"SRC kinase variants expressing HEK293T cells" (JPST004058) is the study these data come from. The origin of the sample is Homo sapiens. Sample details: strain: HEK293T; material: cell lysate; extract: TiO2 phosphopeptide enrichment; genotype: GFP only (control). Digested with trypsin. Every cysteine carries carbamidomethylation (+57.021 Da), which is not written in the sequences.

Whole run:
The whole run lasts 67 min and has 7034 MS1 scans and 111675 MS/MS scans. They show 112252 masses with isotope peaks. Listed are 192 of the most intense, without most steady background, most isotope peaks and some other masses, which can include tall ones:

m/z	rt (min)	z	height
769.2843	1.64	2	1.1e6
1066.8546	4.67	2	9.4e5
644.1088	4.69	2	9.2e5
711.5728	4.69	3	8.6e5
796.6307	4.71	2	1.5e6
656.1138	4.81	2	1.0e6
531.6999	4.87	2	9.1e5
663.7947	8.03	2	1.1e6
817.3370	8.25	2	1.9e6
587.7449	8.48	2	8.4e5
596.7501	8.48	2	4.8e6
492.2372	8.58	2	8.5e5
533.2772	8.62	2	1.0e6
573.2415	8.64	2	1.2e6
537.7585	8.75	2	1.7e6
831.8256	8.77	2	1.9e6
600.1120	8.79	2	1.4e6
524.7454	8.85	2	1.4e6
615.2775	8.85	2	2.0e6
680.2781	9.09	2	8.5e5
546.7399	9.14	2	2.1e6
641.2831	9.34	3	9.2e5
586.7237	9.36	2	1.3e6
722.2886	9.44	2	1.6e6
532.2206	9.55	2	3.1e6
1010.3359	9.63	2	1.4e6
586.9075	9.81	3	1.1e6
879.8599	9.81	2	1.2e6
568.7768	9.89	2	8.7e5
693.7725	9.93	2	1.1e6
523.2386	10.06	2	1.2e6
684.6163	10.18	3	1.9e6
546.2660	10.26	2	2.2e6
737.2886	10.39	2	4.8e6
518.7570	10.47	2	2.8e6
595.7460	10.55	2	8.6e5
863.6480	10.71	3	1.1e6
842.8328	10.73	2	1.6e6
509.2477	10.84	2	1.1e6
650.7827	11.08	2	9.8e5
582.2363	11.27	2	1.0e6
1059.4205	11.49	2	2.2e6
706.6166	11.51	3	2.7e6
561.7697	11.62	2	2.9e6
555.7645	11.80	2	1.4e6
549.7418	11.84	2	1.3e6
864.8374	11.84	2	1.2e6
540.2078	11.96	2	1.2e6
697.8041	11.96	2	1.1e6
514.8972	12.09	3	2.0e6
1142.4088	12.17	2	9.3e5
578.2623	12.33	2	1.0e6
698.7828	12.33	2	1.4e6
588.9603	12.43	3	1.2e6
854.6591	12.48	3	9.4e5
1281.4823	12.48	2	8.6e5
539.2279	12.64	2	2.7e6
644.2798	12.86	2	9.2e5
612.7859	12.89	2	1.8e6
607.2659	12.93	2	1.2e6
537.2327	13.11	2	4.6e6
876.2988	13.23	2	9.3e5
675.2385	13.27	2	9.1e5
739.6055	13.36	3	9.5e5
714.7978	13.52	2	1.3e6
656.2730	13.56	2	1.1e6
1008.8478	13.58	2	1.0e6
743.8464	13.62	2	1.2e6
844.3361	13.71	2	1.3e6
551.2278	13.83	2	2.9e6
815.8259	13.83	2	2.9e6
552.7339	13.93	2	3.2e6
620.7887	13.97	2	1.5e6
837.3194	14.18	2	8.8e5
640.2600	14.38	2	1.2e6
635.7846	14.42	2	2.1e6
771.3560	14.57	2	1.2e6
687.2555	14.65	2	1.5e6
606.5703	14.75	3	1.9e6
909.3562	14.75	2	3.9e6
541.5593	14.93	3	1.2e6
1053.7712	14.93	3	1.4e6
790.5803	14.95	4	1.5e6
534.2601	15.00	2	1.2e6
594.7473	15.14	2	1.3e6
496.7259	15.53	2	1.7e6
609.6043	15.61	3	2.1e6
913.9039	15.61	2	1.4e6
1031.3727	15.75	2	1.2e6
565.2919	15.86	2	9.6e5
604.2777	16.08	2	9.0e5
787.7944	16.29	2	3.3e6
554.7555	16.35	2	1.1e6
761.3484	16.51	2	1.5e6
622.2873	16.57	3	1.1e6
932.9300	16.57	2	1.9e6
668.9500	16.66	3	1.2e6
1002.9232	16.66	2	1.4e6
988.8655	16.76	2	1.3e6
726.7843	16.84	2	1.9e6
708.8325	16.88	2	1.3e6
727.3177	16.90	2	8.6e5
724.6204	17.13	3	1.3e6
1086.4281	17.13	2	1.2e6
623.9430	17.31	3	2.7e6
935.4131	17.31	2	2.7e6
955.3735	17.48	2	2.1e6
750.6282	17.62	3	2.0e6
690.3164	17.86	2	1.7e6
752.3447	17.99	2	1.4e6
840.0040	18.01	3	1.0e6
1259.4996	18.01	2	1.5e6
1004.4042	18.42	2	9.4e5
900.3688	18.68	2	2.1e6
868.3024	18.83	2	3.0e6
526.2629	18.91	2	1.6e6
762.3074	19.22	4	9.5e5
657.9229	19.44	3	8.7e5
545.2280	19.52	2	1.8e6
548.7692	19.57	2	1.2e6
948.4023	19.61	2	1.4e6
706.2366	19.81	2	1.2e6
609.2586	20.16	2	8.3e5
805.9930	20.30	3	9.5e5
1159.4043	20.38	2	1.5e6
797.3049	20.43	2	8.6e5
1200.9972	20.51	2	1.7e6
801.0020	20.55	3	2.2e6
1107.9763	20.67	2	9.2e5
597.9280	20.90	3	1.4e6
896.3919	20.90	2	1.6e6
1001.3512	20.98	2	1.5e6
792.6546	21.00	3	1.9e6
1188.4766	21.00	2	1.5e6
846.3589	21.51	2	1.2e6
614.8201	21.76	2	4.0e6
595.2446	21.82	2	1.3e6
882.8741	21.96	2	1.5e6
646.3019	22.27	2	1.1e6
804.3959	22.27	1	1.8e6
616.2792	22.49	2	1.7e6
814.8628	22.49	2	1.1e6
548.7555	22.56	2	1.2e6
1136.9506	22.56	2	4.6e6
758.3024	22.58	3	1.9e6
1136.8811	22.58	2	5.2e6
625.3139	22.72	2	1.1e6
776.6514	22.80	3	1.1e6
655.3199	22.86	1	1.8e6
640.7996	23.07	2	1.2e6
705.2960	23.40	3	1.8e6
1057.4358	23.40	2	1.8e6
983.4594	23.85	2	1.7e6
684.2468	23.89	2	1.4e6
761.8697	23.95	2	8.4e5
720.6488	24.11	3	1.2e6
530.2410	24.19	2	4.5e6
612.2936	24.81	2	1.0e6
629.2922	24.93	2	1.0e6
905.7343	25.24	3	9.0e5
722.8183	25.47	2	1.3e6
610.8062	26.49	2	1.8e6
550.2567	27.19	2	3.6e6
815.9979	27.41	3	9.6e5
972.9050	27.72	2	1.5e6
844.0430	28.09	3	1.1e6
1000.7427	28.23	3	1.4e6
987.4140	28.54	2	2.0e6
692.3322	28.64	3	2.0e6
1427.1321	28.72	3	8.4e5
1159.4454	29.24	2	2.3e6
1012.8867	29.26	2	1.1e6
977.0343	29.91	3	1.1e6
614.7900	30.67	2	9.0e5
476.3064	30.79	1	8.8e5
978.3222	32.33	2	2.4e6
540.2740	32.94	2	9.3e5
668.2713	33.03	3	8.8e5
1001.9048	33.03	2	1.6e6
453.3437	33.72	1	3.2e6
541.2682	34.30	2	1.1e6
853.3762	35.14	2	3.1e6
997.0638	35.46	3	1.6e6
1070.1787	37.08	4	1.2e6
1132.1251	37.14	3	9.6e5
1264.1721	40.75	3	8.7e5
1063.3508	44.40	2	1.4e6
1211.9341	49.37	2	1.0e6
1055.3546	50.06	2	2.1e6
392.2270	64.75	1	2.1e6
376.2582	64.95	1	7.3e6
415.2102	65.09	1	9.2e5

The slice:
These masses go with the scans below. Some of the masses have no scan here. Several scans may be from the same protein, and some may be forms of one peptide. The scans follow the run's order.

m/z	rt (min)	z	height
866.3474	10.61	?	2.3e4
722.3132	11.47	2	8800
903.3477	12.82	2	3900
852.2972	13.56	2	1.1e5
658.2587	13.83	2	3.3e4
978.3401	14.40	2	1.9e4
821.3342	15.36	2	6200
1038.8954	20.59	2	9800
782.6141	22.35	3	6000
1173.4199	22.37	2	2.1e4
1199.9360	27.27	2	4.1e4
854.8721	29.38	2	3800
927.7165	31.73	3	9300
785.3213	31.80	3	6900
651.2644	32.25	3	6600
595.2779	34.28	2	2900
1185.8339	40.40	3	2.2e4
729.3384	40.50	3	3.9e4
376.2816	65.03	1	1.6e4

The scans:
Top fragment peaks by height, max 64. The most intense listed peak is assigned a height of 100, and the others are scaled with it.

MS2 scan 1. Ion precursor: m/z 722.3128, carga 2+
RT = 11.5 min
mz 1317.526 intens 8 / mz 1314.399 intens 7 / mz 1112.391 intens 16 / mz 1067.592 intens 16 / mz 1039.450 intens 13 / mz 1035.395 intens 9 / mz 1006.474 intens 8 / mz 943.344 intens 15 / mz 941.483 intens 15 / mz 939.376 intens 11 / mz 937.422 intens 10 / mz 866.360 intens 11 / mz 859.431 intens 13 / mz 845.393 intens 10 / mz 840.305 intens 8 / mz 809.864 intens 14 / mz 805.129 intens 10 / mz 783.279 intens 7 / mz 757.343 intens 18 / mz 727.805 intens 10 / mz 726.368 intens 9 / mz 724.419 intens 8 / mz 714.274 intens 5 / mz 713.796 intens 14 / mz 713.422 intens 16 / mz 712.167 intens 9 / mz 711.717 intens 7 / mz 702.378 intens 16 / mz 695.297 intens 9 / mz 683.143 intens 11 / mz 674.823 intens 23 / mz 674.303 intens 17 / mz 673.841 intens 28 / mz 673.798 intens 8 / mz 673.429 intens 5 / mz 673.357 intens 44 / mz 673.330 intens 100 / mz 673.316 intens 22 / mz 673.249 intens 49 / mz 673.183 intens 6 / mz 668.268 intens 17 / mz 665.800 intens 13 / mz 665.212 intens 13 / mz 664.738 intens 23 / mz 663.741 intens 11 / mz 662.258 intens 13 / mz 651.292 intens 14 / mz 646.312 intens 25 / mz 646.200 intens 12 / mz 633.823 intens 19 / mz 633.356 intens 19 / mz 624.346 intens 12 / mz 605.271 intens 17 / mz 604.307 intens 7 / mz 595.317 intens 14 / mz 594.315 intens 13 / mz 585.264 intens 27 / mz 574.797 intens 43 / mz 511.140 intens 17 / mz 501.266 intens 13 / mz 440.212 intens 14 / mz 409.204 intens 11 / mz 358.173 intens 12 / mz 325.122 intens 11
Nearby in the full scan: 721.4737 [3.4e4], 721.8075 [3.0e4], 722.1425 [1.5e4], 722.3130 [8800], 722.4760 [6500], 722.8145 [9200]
Identified fragments:
* 673.316 = precursor-H3PO4++
* 668.268 = y5
* 943.344 = b8
* 941.483 = y9-H3PO4
* 713.796 = precursor-NH3++
* 501.266 = y4
* 1039.450 = y9
* 845.393 = b8-H3PO4
* 840.305 = y7
* 604.307 = b5
* 783.279 = y6
ID: FQEAKGDS[+79.9663]PQEK [0.90]

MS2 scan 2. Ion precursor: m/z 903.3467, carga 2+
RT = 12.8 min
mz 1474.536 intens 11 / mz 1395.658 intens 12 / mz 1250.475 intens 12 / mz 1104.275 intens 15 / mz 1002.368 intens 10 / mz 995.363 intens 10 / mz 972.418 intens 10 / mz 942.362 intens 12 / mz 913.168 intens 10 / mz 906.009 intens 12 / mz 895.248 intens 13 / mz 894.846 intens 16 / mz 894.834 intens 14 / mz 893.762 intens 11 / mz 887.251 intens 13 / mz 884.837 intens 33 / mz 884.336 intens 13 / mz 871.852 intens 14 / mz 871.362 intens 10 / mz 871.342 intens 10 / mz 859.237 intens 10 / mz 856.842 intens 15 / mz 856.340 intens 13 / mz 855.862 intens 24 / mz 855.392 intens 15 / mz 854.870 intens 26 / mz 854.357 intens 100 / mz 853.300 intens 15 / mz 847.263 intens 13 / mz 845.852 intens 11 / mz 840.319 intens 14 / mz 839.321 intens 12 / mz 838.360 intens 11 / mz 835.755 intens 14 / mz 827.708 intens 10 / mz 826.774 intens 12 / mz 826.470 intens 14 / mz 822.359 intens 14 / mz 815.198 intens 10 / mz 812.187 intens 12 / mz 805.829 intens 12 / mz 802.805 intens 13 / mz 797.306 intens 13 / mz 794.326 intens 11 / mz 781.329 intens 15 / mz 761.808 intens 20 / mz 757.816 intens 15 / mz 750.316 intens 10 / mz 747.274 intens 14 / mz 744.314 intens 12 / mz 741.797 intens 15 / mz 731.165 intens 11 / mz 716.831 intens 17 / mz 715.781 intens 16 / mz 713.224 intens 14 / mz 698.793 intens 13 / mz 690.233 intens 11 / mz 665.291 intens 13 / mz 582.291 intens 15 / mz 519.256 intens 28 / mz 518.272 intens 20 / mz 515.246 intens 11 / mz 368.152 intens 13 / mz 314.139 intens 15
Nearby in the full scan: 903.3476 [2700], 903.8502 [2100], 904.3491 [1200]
Identified fragments:
* 854.357 = precursor-H3PO4++
* 761.808 = y12-H3PO4++
* 894.834 = precursor-NH3++
* 665.291 = y5
* 839.321 = y13++
* 794.326 = y6-H2O
* 1474.536 = y11-H2O
* 871.342 = precursor-CH4SO++
ID: GAGQQQS[+79.9663]QEM[+15.9949]M[+15.9949]EVDR [0.60] / anything else [0.40]

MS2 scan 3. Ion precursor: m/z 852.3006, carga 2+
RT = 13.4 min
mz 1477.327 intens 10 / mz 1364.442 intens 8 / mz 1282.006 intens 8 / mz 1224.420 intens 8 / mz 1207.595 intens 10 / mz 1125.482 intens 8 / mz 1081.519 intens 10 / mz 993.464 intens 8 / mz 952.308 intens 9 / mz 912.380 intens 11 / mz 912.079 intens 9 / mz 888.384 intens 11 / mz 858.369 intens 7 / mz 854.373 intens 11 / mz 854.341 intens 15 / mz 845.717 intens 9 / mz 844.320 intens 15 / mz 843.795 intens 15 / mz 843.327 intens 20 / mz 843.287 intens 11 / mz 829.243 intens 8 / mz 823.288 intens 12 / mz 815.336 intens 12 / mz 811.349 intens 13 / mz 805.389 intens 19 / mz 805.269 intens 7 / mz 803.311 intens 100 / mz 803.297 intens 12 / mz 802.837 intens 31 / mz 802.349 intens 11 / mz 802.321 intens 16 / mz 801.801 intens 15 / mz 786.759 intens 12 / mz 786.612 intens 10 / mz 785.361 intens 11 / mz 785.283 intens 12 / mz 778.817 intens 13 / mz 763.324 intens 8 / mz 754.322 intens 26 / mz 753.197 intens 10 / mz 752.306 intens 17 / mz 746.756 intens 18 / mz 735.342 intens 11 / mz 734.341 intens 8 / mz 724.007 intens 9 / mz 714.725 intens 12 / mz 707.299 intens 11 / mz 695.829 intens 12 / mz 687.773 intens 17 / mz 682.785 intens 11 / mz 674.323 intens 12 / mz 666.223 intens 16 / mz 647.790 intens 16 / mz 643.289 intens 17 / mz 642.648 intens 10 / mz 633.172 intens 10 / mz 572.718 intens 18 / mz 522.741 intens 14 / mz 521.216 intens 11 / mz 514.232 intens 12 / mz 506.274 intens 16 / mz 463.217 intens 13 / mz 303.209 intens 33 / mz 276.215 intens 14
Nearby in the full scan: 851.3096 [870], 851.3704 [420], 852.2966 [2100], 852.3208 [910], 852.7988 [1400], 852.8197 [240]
Identified fragments:
* 803.311 = precursor-H3PO4++
* 303.209 = y2
* 746.756 = y13-H3PO4++
* 843.795 = precursor-NH3++
* 463.217 = b4
* 786.759 = y13-H2O++
* 843.287 = precursor-H2O++
ID: LYADS[+79.9663]DSGDDS[+79.9663]DKR [0.25] / LYADSDS[+79.9663]GDDS[+79.9663]DKR [0.25] / LYADS[+79.9663]DS[+79.9663]GDDSDKR [0.10] / anything else [0.40]
Too few site-determining ions to place the modification firmly.

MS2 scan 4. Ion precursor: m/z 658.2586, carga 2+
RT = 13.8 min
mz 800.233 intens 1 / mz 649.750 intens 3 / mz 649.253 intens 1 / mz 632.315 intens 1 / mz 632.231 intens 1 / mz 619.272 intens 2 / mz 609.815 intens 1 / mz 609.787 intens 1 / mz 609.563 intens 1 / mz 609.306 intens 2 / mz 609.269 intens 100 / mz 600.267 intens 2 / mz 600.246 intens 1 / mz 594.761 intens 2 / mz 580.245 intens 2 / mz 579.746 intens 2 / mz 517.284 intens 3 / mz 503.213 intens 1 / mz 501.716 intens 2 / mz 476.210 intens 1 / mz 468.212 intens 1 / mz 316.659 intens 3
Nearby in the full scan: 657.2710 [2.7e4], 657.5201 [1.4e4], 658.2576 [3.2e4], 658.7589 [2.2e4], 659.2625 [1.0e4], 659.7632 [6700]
Identified fragments:
* 609.269 = precursor-H3PO4++
* 649.750 = precursor-NH3++
* 316.659 = y5++
* 517.284 = y4
* 501.716 = y8-H3PO4++
* 649.253 = precursor-H2O++
* 632.315 = y5
ID: SQS[+79.9663]WDDRGER [0.60] / S[+79.9663]QSWDDRGER [0.30]
Too few site-determining ions to place the modification firmly.

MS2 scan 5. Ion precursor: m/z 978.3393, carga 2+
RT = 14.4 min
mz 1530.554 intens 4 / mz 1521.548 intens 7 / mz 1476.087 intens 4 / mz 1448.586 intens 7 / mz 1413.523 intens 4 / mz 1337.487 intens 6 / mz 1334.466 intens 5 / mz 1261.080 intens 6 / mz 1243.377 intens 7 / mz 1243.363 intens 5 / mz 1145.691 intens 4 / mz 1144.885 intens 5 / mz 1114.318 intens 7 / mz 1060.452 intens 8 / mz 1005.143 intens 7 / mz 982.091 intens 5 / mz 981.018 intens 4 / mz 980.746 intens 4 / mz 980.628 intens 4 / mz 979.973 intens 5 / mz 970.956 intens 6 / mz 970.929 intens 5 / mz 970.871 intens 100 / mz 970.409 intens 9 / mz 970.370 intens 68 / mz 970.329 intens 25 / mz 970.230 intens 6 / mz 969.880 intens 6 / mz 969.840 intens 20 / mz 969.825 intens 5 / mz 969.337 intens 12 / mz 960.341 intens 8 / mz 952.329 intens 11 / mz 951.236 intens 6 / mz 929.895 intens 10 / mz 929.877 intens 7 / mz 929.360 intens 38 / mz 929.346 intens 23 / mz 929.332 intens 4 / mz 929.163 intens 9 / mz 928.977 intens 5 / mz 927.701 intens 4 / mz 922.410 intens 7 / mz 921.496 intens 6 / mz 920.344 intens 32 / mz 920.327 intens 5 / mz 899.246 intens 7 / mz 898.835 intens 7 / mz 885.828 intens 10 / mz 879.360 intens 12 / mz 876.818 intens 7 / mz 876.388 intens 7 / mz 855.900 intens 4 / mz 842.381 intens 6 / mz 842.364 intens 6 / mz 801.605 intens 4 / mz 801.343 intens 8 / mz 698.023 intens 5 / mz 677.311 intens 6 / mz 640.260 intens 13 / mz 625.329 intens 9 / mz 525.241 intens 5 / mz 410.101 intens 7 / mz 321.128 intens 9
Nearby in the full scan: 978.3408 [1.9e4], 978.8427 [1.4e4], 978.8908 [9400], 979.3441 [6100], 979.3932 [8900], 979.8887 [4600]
Identified fragments:
* 929.346 = precursor-H3PO4++
* 969.840 = precursor-H2O++ isotope
* 969.337 = precursor-H2O++
* 321.128 = b4-H2O
* 1448.586 = b15-H3PO4
* 410.101 = y3
* 1114.318 = y9
* 876.818 = b17-H3PO4++
* 842.364 = b9
* 525.241 = b6
* 1243.363 = y10
* 969.825 = precursor-NH3++
ID: GGHSSVSTESES[+79.9663]SSFHS[+79.9663]S [0.25] / GGHSSVSTES[+79.9663]ESSSFHS[+79.9663]S [0.25] / GGHSSVSTESESS[+79.9663]SFHS[+79.9663]S [0.15] / GGHSSVSTESESSS[+79.9663]FHS[+79.9663]S [0.15] / anything else [0.20]
Too few site-determining ions to place the modification firmly.

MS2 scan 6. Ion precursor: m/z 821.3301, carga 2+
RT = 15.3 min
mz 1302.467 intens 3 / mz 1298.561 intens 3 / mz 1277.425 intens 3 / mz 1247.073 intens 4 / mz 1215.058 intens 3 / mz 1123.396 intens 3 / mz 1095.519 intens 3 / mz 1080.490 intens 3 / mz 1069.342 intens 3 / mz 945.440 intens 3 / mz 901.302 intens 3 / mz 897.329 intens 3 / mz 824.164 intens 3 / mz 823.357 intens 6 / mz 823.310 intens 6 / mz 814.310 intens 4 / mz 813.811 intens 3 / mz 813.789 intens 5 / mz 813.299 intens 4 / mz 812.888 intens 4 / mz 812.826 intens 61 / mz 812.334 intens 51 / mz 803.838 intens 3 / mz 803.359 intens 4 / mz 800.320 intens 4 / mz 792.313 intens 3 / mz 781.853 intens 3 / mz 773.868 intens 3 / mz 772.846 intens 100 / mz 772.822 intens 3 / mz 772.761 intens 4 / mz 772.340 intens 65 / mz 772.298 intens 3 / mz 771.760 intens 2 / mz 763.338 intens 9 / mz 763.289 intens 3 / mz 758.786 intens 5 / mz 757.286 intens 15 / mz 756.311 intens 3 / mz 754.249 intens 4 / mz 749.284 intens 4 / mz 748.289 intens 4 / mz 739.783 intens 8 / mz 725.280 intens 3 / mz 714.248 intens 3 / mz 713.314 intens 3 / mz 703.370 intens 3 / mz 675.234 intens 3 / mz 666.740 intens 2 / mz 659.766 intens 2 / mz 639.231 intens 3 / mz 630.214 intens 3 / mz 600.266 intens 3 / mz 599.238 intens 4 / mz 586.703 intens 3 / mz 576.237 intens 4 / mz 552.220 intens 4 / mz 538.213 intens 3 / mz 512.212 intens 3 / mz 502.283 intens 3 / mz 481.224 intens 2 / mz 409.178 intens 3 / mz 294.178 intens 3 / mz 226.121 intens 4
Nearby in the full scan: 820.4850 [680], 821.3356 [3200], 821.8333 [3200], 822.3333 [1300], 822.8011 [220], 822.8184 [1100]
Identified fragments:
* 772.846 = precursor-H3PO4++ isotope
* 772.340 = precursor-H3PO4++
* 812.826 = precursor-NH3++
* 812.334 = precursor-H2O++
* 599.238 = b5-H3PO4
* 754.249 = b6
* 748.289 = b13++
* 630.214 = b11-H2O++
* 502.283 = y4
* 639.231 = b11++
* 1069.342 = b9
* 945.440 = y9
* 294.178 = y2
* 512.212 = b4-H2O
* 1277.425 = b11
ID: EREDS[+79.9663]GDAEAHAFK [0.99]

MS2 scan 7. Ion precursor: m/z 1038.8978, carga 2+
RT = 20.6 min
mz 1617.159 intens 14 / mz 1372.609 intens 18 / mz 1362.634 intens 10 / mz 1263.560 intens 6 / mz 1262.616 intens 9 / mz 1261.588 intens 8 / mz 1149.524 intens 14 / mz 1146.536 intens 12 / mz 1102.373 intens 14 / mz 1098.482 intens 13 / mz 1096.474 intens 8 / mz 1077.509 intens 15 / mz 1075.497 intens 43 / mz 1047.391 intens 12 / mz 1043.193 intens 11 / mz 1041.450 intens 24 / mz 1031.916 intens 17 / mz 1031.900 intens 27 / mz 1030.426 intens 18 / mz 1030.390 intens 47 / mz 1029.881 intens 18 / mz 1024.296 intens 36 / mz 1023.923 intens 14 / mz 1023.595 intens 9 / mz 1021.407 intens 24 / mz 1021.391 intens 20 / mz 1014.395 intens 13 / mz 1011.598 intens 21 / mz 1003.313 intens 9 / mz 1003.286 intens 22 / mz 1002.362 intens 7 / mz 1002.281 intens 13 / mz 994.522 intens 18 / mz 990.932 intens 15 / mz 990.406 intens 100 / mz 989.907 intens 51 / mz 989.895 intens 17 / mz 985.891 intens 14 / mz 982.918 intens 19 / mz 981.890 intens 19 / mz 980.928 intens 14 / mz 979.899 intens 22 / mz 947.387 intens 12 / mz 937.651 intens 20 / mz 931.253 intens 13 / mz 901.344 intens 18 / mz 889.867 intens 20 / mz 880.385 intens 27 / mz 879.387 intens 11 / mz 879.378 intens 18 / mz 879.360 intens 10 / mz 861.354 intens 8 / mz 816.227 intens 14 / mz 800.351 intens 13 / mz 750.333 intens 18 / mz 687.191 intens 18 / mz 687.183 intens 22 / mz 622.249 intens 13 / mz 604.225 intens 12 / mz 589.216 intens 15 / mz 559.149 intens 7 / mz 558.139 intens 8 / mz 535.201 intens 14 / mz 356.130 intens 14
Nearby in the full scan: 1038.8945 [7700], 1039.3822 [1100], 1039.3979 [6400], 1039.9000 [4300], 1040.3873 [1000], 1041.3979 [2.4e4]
Identified fragments: no ion series assigned
ID: no peptide assigned

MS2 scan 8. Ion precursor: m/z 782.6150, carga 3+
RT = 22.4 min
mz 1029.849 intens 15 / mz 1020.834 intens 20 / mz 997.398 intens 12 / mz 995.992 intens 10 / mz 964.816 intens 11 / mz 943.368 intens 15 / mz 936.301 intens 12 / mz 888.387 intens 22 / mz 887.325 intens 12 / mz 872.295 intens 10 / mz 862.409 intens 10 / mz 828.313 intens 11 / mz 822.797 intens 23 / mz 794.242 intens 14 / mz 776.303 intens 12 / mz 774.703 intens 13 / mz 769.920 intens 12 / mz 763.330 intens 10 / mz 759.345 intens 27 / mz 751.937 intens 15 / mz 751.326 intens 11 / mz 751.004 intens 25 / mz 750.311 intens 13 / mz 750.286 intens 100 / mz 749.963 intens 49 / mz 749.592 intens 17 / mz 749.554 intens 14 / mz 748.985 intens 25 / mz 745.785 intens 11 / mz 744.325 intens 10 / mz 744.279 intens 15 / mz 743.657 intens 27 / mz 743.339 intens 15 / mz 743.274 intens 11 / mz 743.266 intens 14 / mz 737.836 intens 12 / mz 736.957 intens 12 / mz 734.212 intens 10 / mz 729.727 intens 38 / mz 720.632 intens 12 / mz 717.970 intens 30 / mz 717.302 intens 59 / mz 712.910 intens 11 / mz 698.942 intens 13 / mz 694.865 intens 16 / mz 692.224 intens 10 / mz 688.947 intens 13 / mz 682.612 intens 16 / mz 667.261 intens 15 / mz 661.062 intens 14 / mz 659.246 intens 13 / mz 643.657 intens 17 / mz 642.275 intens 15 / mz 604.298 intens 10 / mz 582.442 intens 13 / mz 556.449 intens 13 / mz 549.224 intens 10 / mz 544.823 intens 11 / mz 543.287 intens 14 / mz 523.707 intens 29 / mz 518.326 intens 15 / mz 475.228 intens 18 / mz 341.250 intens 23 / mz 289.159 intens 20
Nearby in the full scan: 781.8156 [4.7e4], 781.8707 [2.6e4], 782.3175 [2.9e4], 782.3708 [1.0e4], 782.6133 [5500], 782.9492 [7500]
Identified fragments:
* 749.963 = precursor-H3PO4+++
* 729.727 = y12++
* 523.707 = y10-H3PO4++
* 759.345 = b6
* 822.797 = b13-H3PO4++
* 888.387 = b7
* 1020.834 = b16-NH3++
* 289.159 = y3
* 475.228 = y5
* 794.242 = y13++
* 659.246 = b10++
* 887.325 = b14-H3PO4++
* 936.301 = b14++
* 964.816 = b15++
ID: RIACEEEFS[+79.9663]DS[+79.9663]EEEGEGGR [0.90]

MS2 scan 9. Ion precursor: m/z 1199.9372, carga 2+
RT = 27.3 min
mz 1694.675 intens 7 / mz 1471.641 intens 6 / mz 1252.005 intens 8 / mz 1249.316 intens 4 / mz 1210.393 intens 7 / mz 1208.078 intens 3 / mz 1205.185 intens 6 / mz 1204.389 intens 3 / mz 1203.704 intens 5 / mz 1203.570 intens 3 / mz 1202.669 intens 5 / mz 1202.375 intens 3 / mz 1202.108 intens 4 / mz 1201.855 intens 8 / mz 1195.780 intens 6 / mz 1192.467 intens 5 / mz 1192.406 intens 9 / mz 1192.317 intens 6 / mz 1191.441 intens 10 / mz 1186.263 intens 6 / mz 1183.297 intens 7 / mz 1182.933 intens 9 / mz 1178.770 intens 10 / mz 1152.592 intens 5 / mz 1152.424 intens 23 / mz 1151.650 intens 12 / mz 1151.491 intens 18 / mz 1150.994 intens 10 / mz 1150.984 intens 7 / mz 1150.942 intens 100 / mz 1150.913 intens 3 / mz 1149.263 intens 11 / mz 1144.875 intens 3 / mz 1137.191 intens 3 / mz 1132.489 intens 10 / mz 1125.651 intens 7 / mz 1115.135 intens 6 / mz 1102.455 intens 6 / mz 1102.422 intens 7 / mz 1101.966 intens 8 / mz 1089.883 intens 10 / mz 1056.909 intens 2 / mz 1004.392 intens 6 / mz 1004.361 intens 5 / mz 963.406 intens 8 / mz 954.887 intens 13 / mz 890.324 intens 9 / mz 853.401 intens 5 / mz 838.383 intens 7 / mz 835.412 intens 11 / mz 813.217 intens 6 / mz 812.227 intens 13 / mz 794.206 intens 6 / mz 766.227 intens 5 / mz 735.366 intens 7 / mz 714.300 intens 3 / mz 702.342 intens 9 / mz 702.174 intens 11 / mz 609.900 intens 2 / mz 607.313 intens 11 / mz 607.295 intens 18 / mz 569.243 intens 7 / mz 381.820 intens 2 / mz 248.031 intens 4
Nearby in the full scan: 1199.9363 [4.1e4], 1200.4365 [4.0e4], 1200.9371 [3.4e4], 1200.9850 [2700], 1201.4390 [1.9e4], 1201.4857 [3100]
Identified fragments:
* 1150.942 = precursor-H3PO4++
* 607.295 = y5
* 954.887 = y17-H3PO4++
* 812.227 = b7
* 1089.883 = y19++
* 1191.441 = precursor-NH3++
* 735.366 = y6
* 1102.455 = y9
* 794.206 = b7-H2O
ID: YGGDS[+79.9663]DHPSDGETS[+79.9663]VQPMMTK [0.55] / YGGDS[+79.9663]DHPSDGET[+79.9663]SVQPMMTK [0.20] / YGGDS[+79.9663]DHPS[+79.9663]DGETSVQPMMTK [0.10] / anything else [0.15]
Too few site-determining ions to place the modification firmly.

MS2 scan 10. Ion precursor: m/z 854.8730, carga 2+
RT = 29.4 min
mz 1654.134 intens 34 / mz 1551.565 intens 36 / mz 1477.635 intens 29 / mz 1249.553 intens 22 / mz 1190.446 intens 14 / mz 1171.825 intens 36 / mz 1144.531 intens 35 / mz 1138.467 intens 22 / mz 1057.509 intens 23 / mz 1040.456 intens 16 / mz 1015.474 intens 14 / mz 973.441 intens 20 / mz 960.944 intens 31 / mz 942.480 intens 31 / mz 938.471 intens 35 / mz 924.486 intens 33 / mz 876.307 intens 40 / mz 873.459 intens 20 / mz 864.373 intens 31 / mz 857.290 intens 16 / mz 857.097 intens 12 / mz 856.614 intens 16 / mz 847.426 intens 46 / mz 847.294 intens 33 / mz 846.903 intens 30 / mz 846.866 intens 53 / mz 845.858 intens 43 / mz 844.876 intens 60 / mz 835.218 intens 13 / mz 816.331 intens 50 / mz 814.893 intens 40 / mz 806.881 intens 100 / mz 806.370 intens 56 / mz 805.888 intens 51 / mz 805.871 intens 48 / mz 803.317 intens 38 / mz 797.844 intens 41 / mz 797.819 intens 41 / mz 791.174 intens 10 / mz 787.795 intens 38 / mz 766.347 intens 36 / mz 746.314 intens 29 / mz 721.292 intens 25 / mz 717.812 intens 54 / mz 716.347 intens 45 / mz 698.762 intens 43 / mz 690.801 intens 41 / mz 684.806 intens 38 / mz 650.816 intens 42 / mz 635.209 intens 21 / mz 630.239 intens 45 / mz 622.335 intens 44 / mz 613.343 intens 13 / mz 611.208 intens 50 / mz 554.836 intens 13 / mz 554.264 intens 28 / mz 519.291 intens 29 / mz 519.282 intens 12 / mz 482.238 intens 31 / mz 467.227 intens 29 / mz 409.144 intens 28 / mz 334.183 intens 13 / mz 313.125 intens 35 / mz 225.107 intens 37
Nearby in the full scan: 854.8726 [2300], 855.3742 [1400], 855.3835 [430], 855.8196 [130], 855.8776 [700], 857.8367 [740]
Identified fragments:
* 805.888 = precursor-H3PO4++
* 630.239 = b11-H2O++
* 845.858 = precursor-H2O++
* 1144.531 = y11-H3PO4
* 942.480 = y9-H3PO4
* 467.227 = b4
* 519.291 = y5
* 554.264 = b5
* 1057.509 = y10-H3PO4
* 1138.467 = y10-NH3
* 873.459 = y8
* 1040.456 = y9
* 1190.446 = b10
ID: LESHSDS[+79.9663]PAWSLSGR [0.90]

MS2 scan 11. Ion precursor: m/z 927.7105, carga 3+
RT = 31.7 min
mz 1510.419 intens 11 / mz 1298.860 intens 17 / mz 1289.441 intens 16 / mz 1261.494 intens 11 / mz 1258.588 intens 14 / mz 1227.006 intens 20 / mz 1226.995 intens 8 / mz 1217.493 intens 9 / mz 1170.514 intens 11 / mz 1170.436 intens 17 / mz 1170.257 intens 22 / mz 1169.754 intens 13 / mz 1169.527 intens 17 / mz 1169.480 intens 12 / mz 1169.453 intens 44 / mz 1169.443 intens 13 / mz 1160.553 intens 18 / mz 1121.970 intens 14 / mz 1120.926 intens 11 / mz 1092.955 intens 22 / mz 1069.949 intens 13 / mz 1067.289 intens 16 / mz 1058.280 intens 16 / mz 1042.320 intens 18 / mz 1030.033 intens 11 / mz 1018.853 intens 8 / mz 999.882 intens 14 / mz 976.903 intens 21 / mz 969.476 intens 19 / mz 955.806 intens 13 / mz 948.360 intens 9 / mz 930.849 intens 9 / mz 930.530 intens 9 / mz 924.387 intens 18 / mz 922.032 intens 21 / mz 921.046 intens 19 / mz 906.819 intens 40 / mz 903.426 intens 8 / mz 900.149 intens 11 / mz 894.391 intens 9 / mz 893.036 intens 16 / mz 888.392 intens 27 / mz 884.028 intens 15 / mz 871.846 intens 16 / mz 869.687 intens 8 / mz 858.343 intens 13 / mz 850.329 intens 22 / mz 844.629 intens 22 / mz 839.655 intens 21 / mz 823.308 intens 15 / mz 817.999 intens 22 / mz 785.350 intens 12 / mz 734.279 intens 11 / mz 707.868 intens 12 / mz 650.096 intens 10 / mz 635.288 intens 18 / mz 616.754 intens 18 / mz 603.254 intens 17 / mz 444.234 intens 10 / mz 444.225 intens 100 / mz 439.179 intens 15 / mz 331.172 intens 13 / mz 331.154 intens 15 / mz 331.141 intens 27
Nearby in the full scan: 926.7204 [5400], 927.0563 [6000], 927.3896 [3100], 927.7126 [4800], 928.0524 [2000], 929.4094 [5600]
Identified fragments:
* 444.225 = b4
* 906.819 = y15++
* 331.141 = b3
* 922.032 = precursor-NH3+++
* 969.476 = b9
* 884.028 = y23+++
* 1169.443 = y20++
* 785.350 = b7
* 1120.926 = y19++
* 1261.494 = y22++
* 1217.493 = y21-NH3++
ID: MQAIPEDAIPEES[+79.9663]GDEDEDDPDKR [0.60] / anything else [0.40]

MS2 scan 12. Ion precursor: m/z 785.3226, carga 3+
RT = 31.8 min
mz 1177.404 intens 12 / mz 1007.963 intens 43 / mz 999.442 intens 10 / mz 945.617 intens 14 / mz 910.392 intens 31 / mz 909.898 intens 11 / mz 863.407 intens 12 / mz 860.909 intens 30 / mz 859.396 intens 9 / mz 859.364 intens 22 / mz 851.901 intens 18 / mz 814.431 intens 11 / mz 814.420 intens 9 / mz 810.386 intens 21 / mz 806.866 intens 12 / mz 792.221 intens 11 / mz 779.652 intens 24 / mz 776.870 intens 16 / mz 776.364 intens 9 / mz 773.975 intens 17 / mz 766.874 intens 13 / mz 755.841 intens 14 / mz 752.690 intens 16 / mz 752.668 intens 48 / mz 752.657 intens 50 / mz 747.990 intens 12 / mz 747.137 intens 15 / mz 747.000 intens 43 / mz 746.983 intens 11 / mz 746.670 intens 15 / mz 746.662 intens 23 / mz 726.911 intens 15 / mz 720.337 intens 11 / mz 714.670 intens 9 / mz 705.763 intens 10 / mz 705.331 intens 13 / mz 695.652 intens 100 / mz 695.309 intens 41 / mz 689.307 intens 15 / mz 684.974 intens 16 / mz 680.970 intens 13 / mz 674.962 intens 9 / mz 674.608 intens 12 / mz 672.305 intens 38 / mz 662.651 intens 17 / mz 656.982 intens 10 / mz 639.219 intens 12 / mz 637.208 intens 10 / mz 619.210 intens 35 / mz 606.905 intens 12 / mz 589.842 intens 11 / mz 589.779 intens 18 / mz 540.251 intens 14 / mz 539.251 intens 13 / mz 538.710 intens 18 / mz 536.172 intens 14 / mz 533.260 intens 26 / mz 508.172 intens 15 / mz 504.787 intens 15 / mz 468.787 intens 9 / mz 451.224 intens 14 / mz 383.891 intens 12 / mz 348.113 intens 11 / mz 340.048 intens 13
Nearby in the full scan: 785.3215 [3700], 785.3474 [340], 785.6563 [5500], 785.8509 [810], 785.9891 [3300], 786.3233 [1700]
Identified fragments:
* 752.657 = precursor-H3PO4+++
* 1007.963 = y17++
* 672.305 = y17+++
* 619.210 = b6-H2O
* 860.909 = y15-H3PO4++
* 779.652 = precursor-NH3+++
* 859.364 = y14++
* 810.386 = y14-H3PO4++
* 589.779 = y10++
* 536.172 = b5
* 451.224 = y8++
* 539.251 = b6-H3PO4
* 766.874 = y13-H2O++
* 340.048 = b3
* 909.898 = y15++
* 637.208 = b6
* 999.442 = y17-NH3++
* 814.420 = y7
ID: GDS[+79.9663]PVTS[+79.9663]PFQNYSSIHSQSR [0.50] / GDS[+79.9663]PVTSPFQNYS[+79.9663]SIHSQSR [0.30] / anything else [0.20]
Too few site-determining ions to place the modification firmly.

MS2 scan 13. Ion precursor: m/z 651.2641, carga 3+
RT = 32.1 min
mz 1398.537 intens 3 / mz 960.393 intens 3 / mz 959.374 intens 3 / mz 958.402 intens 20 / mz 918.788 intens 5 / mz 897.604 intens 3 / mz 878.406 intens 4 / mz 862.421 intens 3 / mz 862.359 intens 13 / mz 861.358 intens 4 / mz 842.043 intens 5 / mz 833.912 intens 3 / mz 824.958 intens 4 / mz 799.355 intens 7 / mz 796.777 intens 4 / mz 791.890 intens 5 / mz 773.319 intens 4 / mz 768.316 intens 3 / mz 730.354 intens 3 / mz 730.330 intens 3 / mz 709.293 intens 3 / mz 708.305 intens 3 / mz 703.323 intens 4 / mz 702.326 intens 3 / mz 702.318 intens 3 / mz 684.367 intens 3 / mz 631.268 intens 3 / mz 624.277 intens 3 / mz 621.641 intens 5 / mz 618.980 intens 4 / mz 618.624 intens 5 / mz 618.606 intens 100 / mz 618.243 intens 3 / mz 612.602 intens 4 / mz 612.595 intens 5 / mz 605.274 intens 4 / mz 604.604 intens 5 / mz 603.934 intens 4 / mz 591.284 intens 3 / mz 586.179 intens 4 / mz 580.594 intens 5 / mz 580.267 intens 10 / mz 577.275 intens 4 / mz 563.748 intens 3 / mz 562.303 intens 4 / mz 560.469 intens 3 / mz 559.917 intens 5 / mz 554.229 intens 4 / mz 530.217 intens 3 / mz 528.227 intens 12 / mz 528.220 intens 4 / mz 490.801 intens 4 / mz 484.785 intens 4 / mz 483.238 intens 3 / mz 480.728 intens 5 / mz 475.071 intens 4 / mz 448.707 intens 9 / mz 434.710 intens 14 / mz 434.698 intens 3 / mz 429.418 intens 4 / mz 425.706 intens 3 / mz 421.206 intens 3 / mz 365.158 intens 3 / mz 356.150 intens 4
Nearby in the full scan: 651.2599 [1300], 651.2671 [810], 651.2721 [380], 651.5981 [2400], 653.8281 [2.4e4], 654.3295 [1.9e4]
Identified fragments:
* 618.606 = precursor-H3PO4+++
* 958.402 = y7
* 528.227 = y8++
* 448.707 = b8-H3PO4++
* 799.355 = b7-H3PO4
* 861.358 = y6
* 421.206 = y3-H2O
* 730.330 = b6
* 530.217 = b4
* 631.268 = b5
* 1398.537 = b11
* 708.305 = b12-H3PO4++
ID: DERETVS[+79.9663]PPCFDEYK [0.99]

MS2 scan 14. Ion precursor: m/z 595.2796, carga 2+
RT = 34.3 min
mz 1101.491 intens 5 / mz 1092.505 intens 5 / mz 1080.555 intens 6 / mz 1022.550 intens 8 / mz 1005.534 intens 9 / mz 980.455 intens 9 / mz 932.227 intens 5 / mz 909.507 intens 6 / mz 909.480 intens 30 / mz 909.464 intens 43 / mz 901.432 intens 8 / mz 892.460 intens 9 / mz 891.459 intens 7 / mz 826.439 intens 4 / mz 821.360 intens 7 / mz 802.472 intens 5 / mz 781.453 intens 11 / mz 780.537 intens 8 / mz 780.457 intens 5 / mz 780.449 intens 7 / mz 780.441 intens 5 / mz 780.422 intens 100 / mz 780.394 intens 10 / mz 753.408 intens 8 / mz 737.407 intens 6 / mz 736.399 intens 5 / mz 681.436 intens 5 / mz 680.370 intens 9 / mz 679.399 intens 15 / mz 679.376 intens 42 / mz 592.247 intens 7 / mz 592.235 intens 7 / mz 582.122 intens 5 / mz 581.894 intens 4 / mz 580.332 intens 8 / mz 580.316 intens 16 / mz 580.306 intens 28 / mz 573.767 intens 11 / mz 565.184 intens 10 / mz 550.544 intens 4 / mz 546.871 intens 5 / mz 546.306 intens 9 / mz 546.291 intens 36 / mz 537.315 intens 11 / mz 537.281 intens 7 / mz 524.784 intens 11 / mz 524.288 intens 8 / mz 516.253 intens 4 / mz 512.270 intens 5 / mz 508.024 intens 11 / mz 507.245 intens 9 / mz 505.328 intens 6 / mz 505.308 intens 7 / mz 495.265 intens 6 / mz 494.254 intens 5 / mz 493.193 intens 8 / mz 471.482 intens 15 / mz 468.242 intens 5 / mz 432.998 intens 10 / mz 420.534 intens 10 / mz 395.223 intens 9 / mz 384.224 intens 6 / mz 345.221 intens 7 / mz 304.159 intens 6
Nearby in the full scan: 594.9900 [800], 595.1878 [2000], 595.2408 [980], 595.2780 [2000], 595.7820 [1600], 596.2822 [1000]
Identified fragments:
* 780.422 = y6
* 909.464 = y7
* 679.376 = y5
* 546.291 = precursor-H3PO4++
* 580.306 = y4
* 1022.550 = y8
* 891.459 = y7-H2O
* 592.235 = b5-H2O
* 304.159 = y2
* 512.270 = b5-H3PO4
ID: S[+79.9663]LETVYLER [0.99]

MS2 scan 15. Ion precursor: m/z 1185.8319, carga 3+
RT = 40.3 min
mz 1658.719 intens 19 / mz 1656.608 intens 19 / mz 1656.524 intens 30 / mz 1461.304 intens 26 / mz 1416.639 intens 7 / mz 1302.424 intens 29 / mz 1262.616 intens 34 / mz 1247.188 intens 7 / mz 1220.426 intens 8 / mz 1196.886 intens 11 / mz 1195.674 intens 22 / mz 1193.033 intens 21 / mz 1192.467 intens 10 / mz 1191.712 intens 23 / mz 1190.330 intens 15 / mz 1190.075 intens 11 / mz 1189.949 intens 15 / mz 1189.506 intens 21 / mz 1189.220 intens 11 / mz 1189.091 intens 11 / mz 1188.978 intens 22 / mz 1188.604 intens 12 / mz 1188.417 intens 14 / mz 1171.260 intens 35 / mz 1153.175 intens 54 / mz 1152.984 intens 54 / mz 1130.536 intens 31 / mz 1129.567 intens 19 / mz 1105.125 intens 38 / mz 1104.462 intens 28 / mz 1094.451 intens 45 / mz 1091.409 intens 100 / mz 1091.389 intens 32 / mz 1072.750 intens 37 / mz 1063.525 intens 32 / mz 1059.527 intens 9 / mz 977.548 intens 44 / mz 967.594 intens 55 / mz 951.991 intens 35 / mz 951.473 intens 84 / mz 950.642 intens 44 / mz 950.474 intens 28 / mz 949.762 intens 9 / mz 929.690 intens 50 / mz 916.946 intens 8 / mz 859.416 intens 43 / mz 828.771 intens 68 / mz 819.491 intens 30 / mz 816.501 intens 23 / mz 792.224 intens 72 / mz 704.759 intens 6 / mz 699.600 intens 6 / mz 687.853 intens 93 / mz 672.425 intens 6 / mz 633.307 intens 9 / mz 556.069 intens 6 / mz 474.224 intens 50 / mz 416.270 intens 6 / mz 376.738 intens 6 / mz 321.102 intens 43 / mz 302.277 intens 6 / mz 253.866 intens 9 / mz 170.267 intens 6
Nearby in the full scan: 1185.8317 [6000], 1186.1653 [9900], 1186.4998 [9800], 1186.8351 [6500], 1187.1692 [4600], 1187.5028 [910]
Identified fragments:
* 687.853 = b13++
* 828.771 = y14++
* 1153.175 = precursor-H3PO4+++
* 474.224 = y4
* 1063.525 = b20++
* 1091.389 = y19++
* 1656.524 = y14
* 950.474 = b18++
* 1104.462 = y30+++
ID: MLPHAPGVQMQAIPEDAIPEES[+79.9663]GDEDEDDPDK [0.60] / anything else [0.40]

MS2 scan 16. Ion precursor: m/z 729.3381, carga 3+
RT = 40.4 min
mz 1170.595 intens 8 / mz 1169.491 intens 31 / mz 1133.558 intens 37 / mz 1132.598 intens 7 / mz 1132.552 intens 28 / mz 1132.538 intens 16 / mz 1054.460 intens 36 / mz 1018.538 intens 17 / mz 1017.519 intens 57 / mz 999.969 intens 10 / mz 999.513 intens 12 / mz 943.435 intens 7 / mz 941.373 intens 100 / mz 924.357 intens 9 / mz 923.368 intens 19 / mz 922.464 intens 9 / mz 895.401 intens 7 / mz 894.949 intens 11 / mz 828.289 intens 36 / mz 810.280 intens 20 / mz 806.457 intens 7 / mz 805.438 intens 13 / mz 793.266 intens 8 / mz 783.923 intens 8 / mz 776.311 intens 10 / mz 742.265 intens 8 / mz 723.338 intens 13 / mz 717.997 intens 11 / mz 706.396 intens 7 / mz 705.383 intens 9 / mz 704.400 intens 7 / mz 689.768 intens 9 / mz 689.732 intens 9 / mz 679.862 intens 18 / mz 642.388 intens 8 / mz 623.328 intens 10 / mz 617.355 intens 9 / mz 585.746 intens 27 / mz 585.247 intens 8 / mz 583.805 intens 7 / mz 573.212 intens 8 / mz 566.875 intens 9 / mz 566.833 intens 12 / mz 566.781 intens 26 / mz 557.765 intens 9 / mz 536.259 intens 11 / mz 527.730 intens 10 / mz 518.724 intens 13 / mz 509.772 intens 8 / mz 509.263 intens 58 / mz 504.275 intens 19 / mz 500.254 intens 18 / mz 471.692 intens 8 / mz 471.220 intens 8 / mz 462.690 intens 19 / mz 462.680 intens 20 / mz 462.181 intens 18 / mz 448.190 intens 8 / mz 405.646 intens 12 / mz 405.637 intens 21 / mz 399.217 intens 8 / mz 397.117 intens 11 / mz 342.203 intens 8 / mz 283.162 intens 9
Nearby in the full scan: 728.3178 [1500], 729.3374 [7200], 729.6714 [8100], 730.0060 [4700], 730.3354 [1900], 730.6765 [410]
Identified fragments:
* 941.373 = b9
* 509.263 = y9++
* 1017.519 = y9
* 1133.558 = y10 isotope
* 828.289 = b8
* 1054.460 = b10
* 1169.491 = b11
* 1132.552 = y10
* 566.781 = y10++
* 810.280 = b8-H2O
* 462.680 = b9-NH3++
* 923.368 = b9-H2O
* 504.275 = y4
* 462.181 = b9-H2O++
* 679.862 = y12++
* 500.254 = y9-H2O++
* 518.724 = b10-H2O++
* 723.338 = precursor-H2O+++
* 805.438 = y7
* 999.513 = y9-H2O
* 405.646 = b8-H2O++
* 536.259 = b11-H3PO4++
* 527.730 = b10++
* 776.311 = b15-H2O++
* 623.328 = y11++
* 557.765 = y10-H2O++
* 617.355 = y5
* 924.357 = b9-NH3
* 342.203 = int(LID)
* 585.247 = b11++
* 704.400 = y6
ID: RGS[+79.9663]GDTSSLIDPDTSLSELR [0.40] / RGSGDT[+79.9663]SSLIDPDTSLSELR [0.40] / RGSGDTS[+79.9663]SLIDPDTSLSELR [0.10]
Too few site-determining ions to place the modification firmly.

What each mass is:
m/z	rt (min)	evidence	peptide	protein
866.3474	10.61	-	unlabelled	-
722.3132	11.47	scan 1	FQEAKGDS[+79.9663]PQEK	TFAM
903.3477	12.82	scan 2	GAGQQQS[+79.9663]QEM[+15.9949]M[+15.9949]EVDR (uncertain)	PPP1R7, if the peptide is right
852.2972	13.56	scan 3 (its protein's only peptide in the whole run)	LYADS[+79.9663]DSGDDS[+79.9663]DKR (only a guess)	KIF1C, if the peptide is right (rests on one peptide)
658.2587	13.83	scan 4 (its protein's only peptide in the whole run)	SQS[+79.9663]WDDRGER (site uncertain)	GIGYF1 (rests on one peptide)
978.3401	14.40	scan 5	GGHSSVSTESES[+79.9663]SSFHS[+79.9663]S (only a guess)	CXCR4, if the peptide is right
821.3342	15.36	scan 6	EREDS[+79.9663]GDAEAHAFK	BRD7
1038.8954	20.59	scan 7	unlabelled	-
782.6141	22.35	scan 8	RIACEEEFS[+79.9663]DS[+79.9663]EEEGEGGR	HDAC1
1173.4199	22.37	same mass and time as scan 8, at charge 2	RIACEEEFS[+79.9663]DS[+79.9663]EEEGEGGR	HDAC1
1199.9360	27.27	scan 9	YGGDS[+79.9663]DHPSDGETS[+79.9663]VQPMMTK (site uncertain)	DGCR8
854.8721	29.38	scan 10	LESHSDS[+79.9663]PAWSLSGR	PRDM2
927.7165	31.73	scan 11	MQAIPEDAIPEES[+79.9663]GDEDEDDPDKR (uncertain)	HDAC1, if the peptide is right
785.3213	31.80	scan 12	GDS[+79.9663]PVTS[+79.9663]PFQNYSSIHSQSR (uncertain)	ANAPC1, if the peptide is right
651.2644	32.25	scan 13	DERETVS[+79.9663]PPCFDEYK	PRDM2
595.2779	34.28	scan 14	S[+79.9663]LETVYLER	PPP1R7
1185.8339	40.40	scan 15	MLPHAPGVQMQAIPEDAIPEES[+79.9663]GDEDEDDPDK (uncertain)	HDAC1, if the peptide is right
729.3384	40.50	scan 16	RGS[+79.9663]GDTSSLIDPDTSLSELR (site uncertain)	LRRFIP2
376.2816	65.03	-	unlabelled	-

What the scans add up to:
- Scans 10 and 13: 2 peptides of PR domain zinc finger protein 2 (PRDM2, Q13029). These scans cover residues 775-804 of its 1718 residues.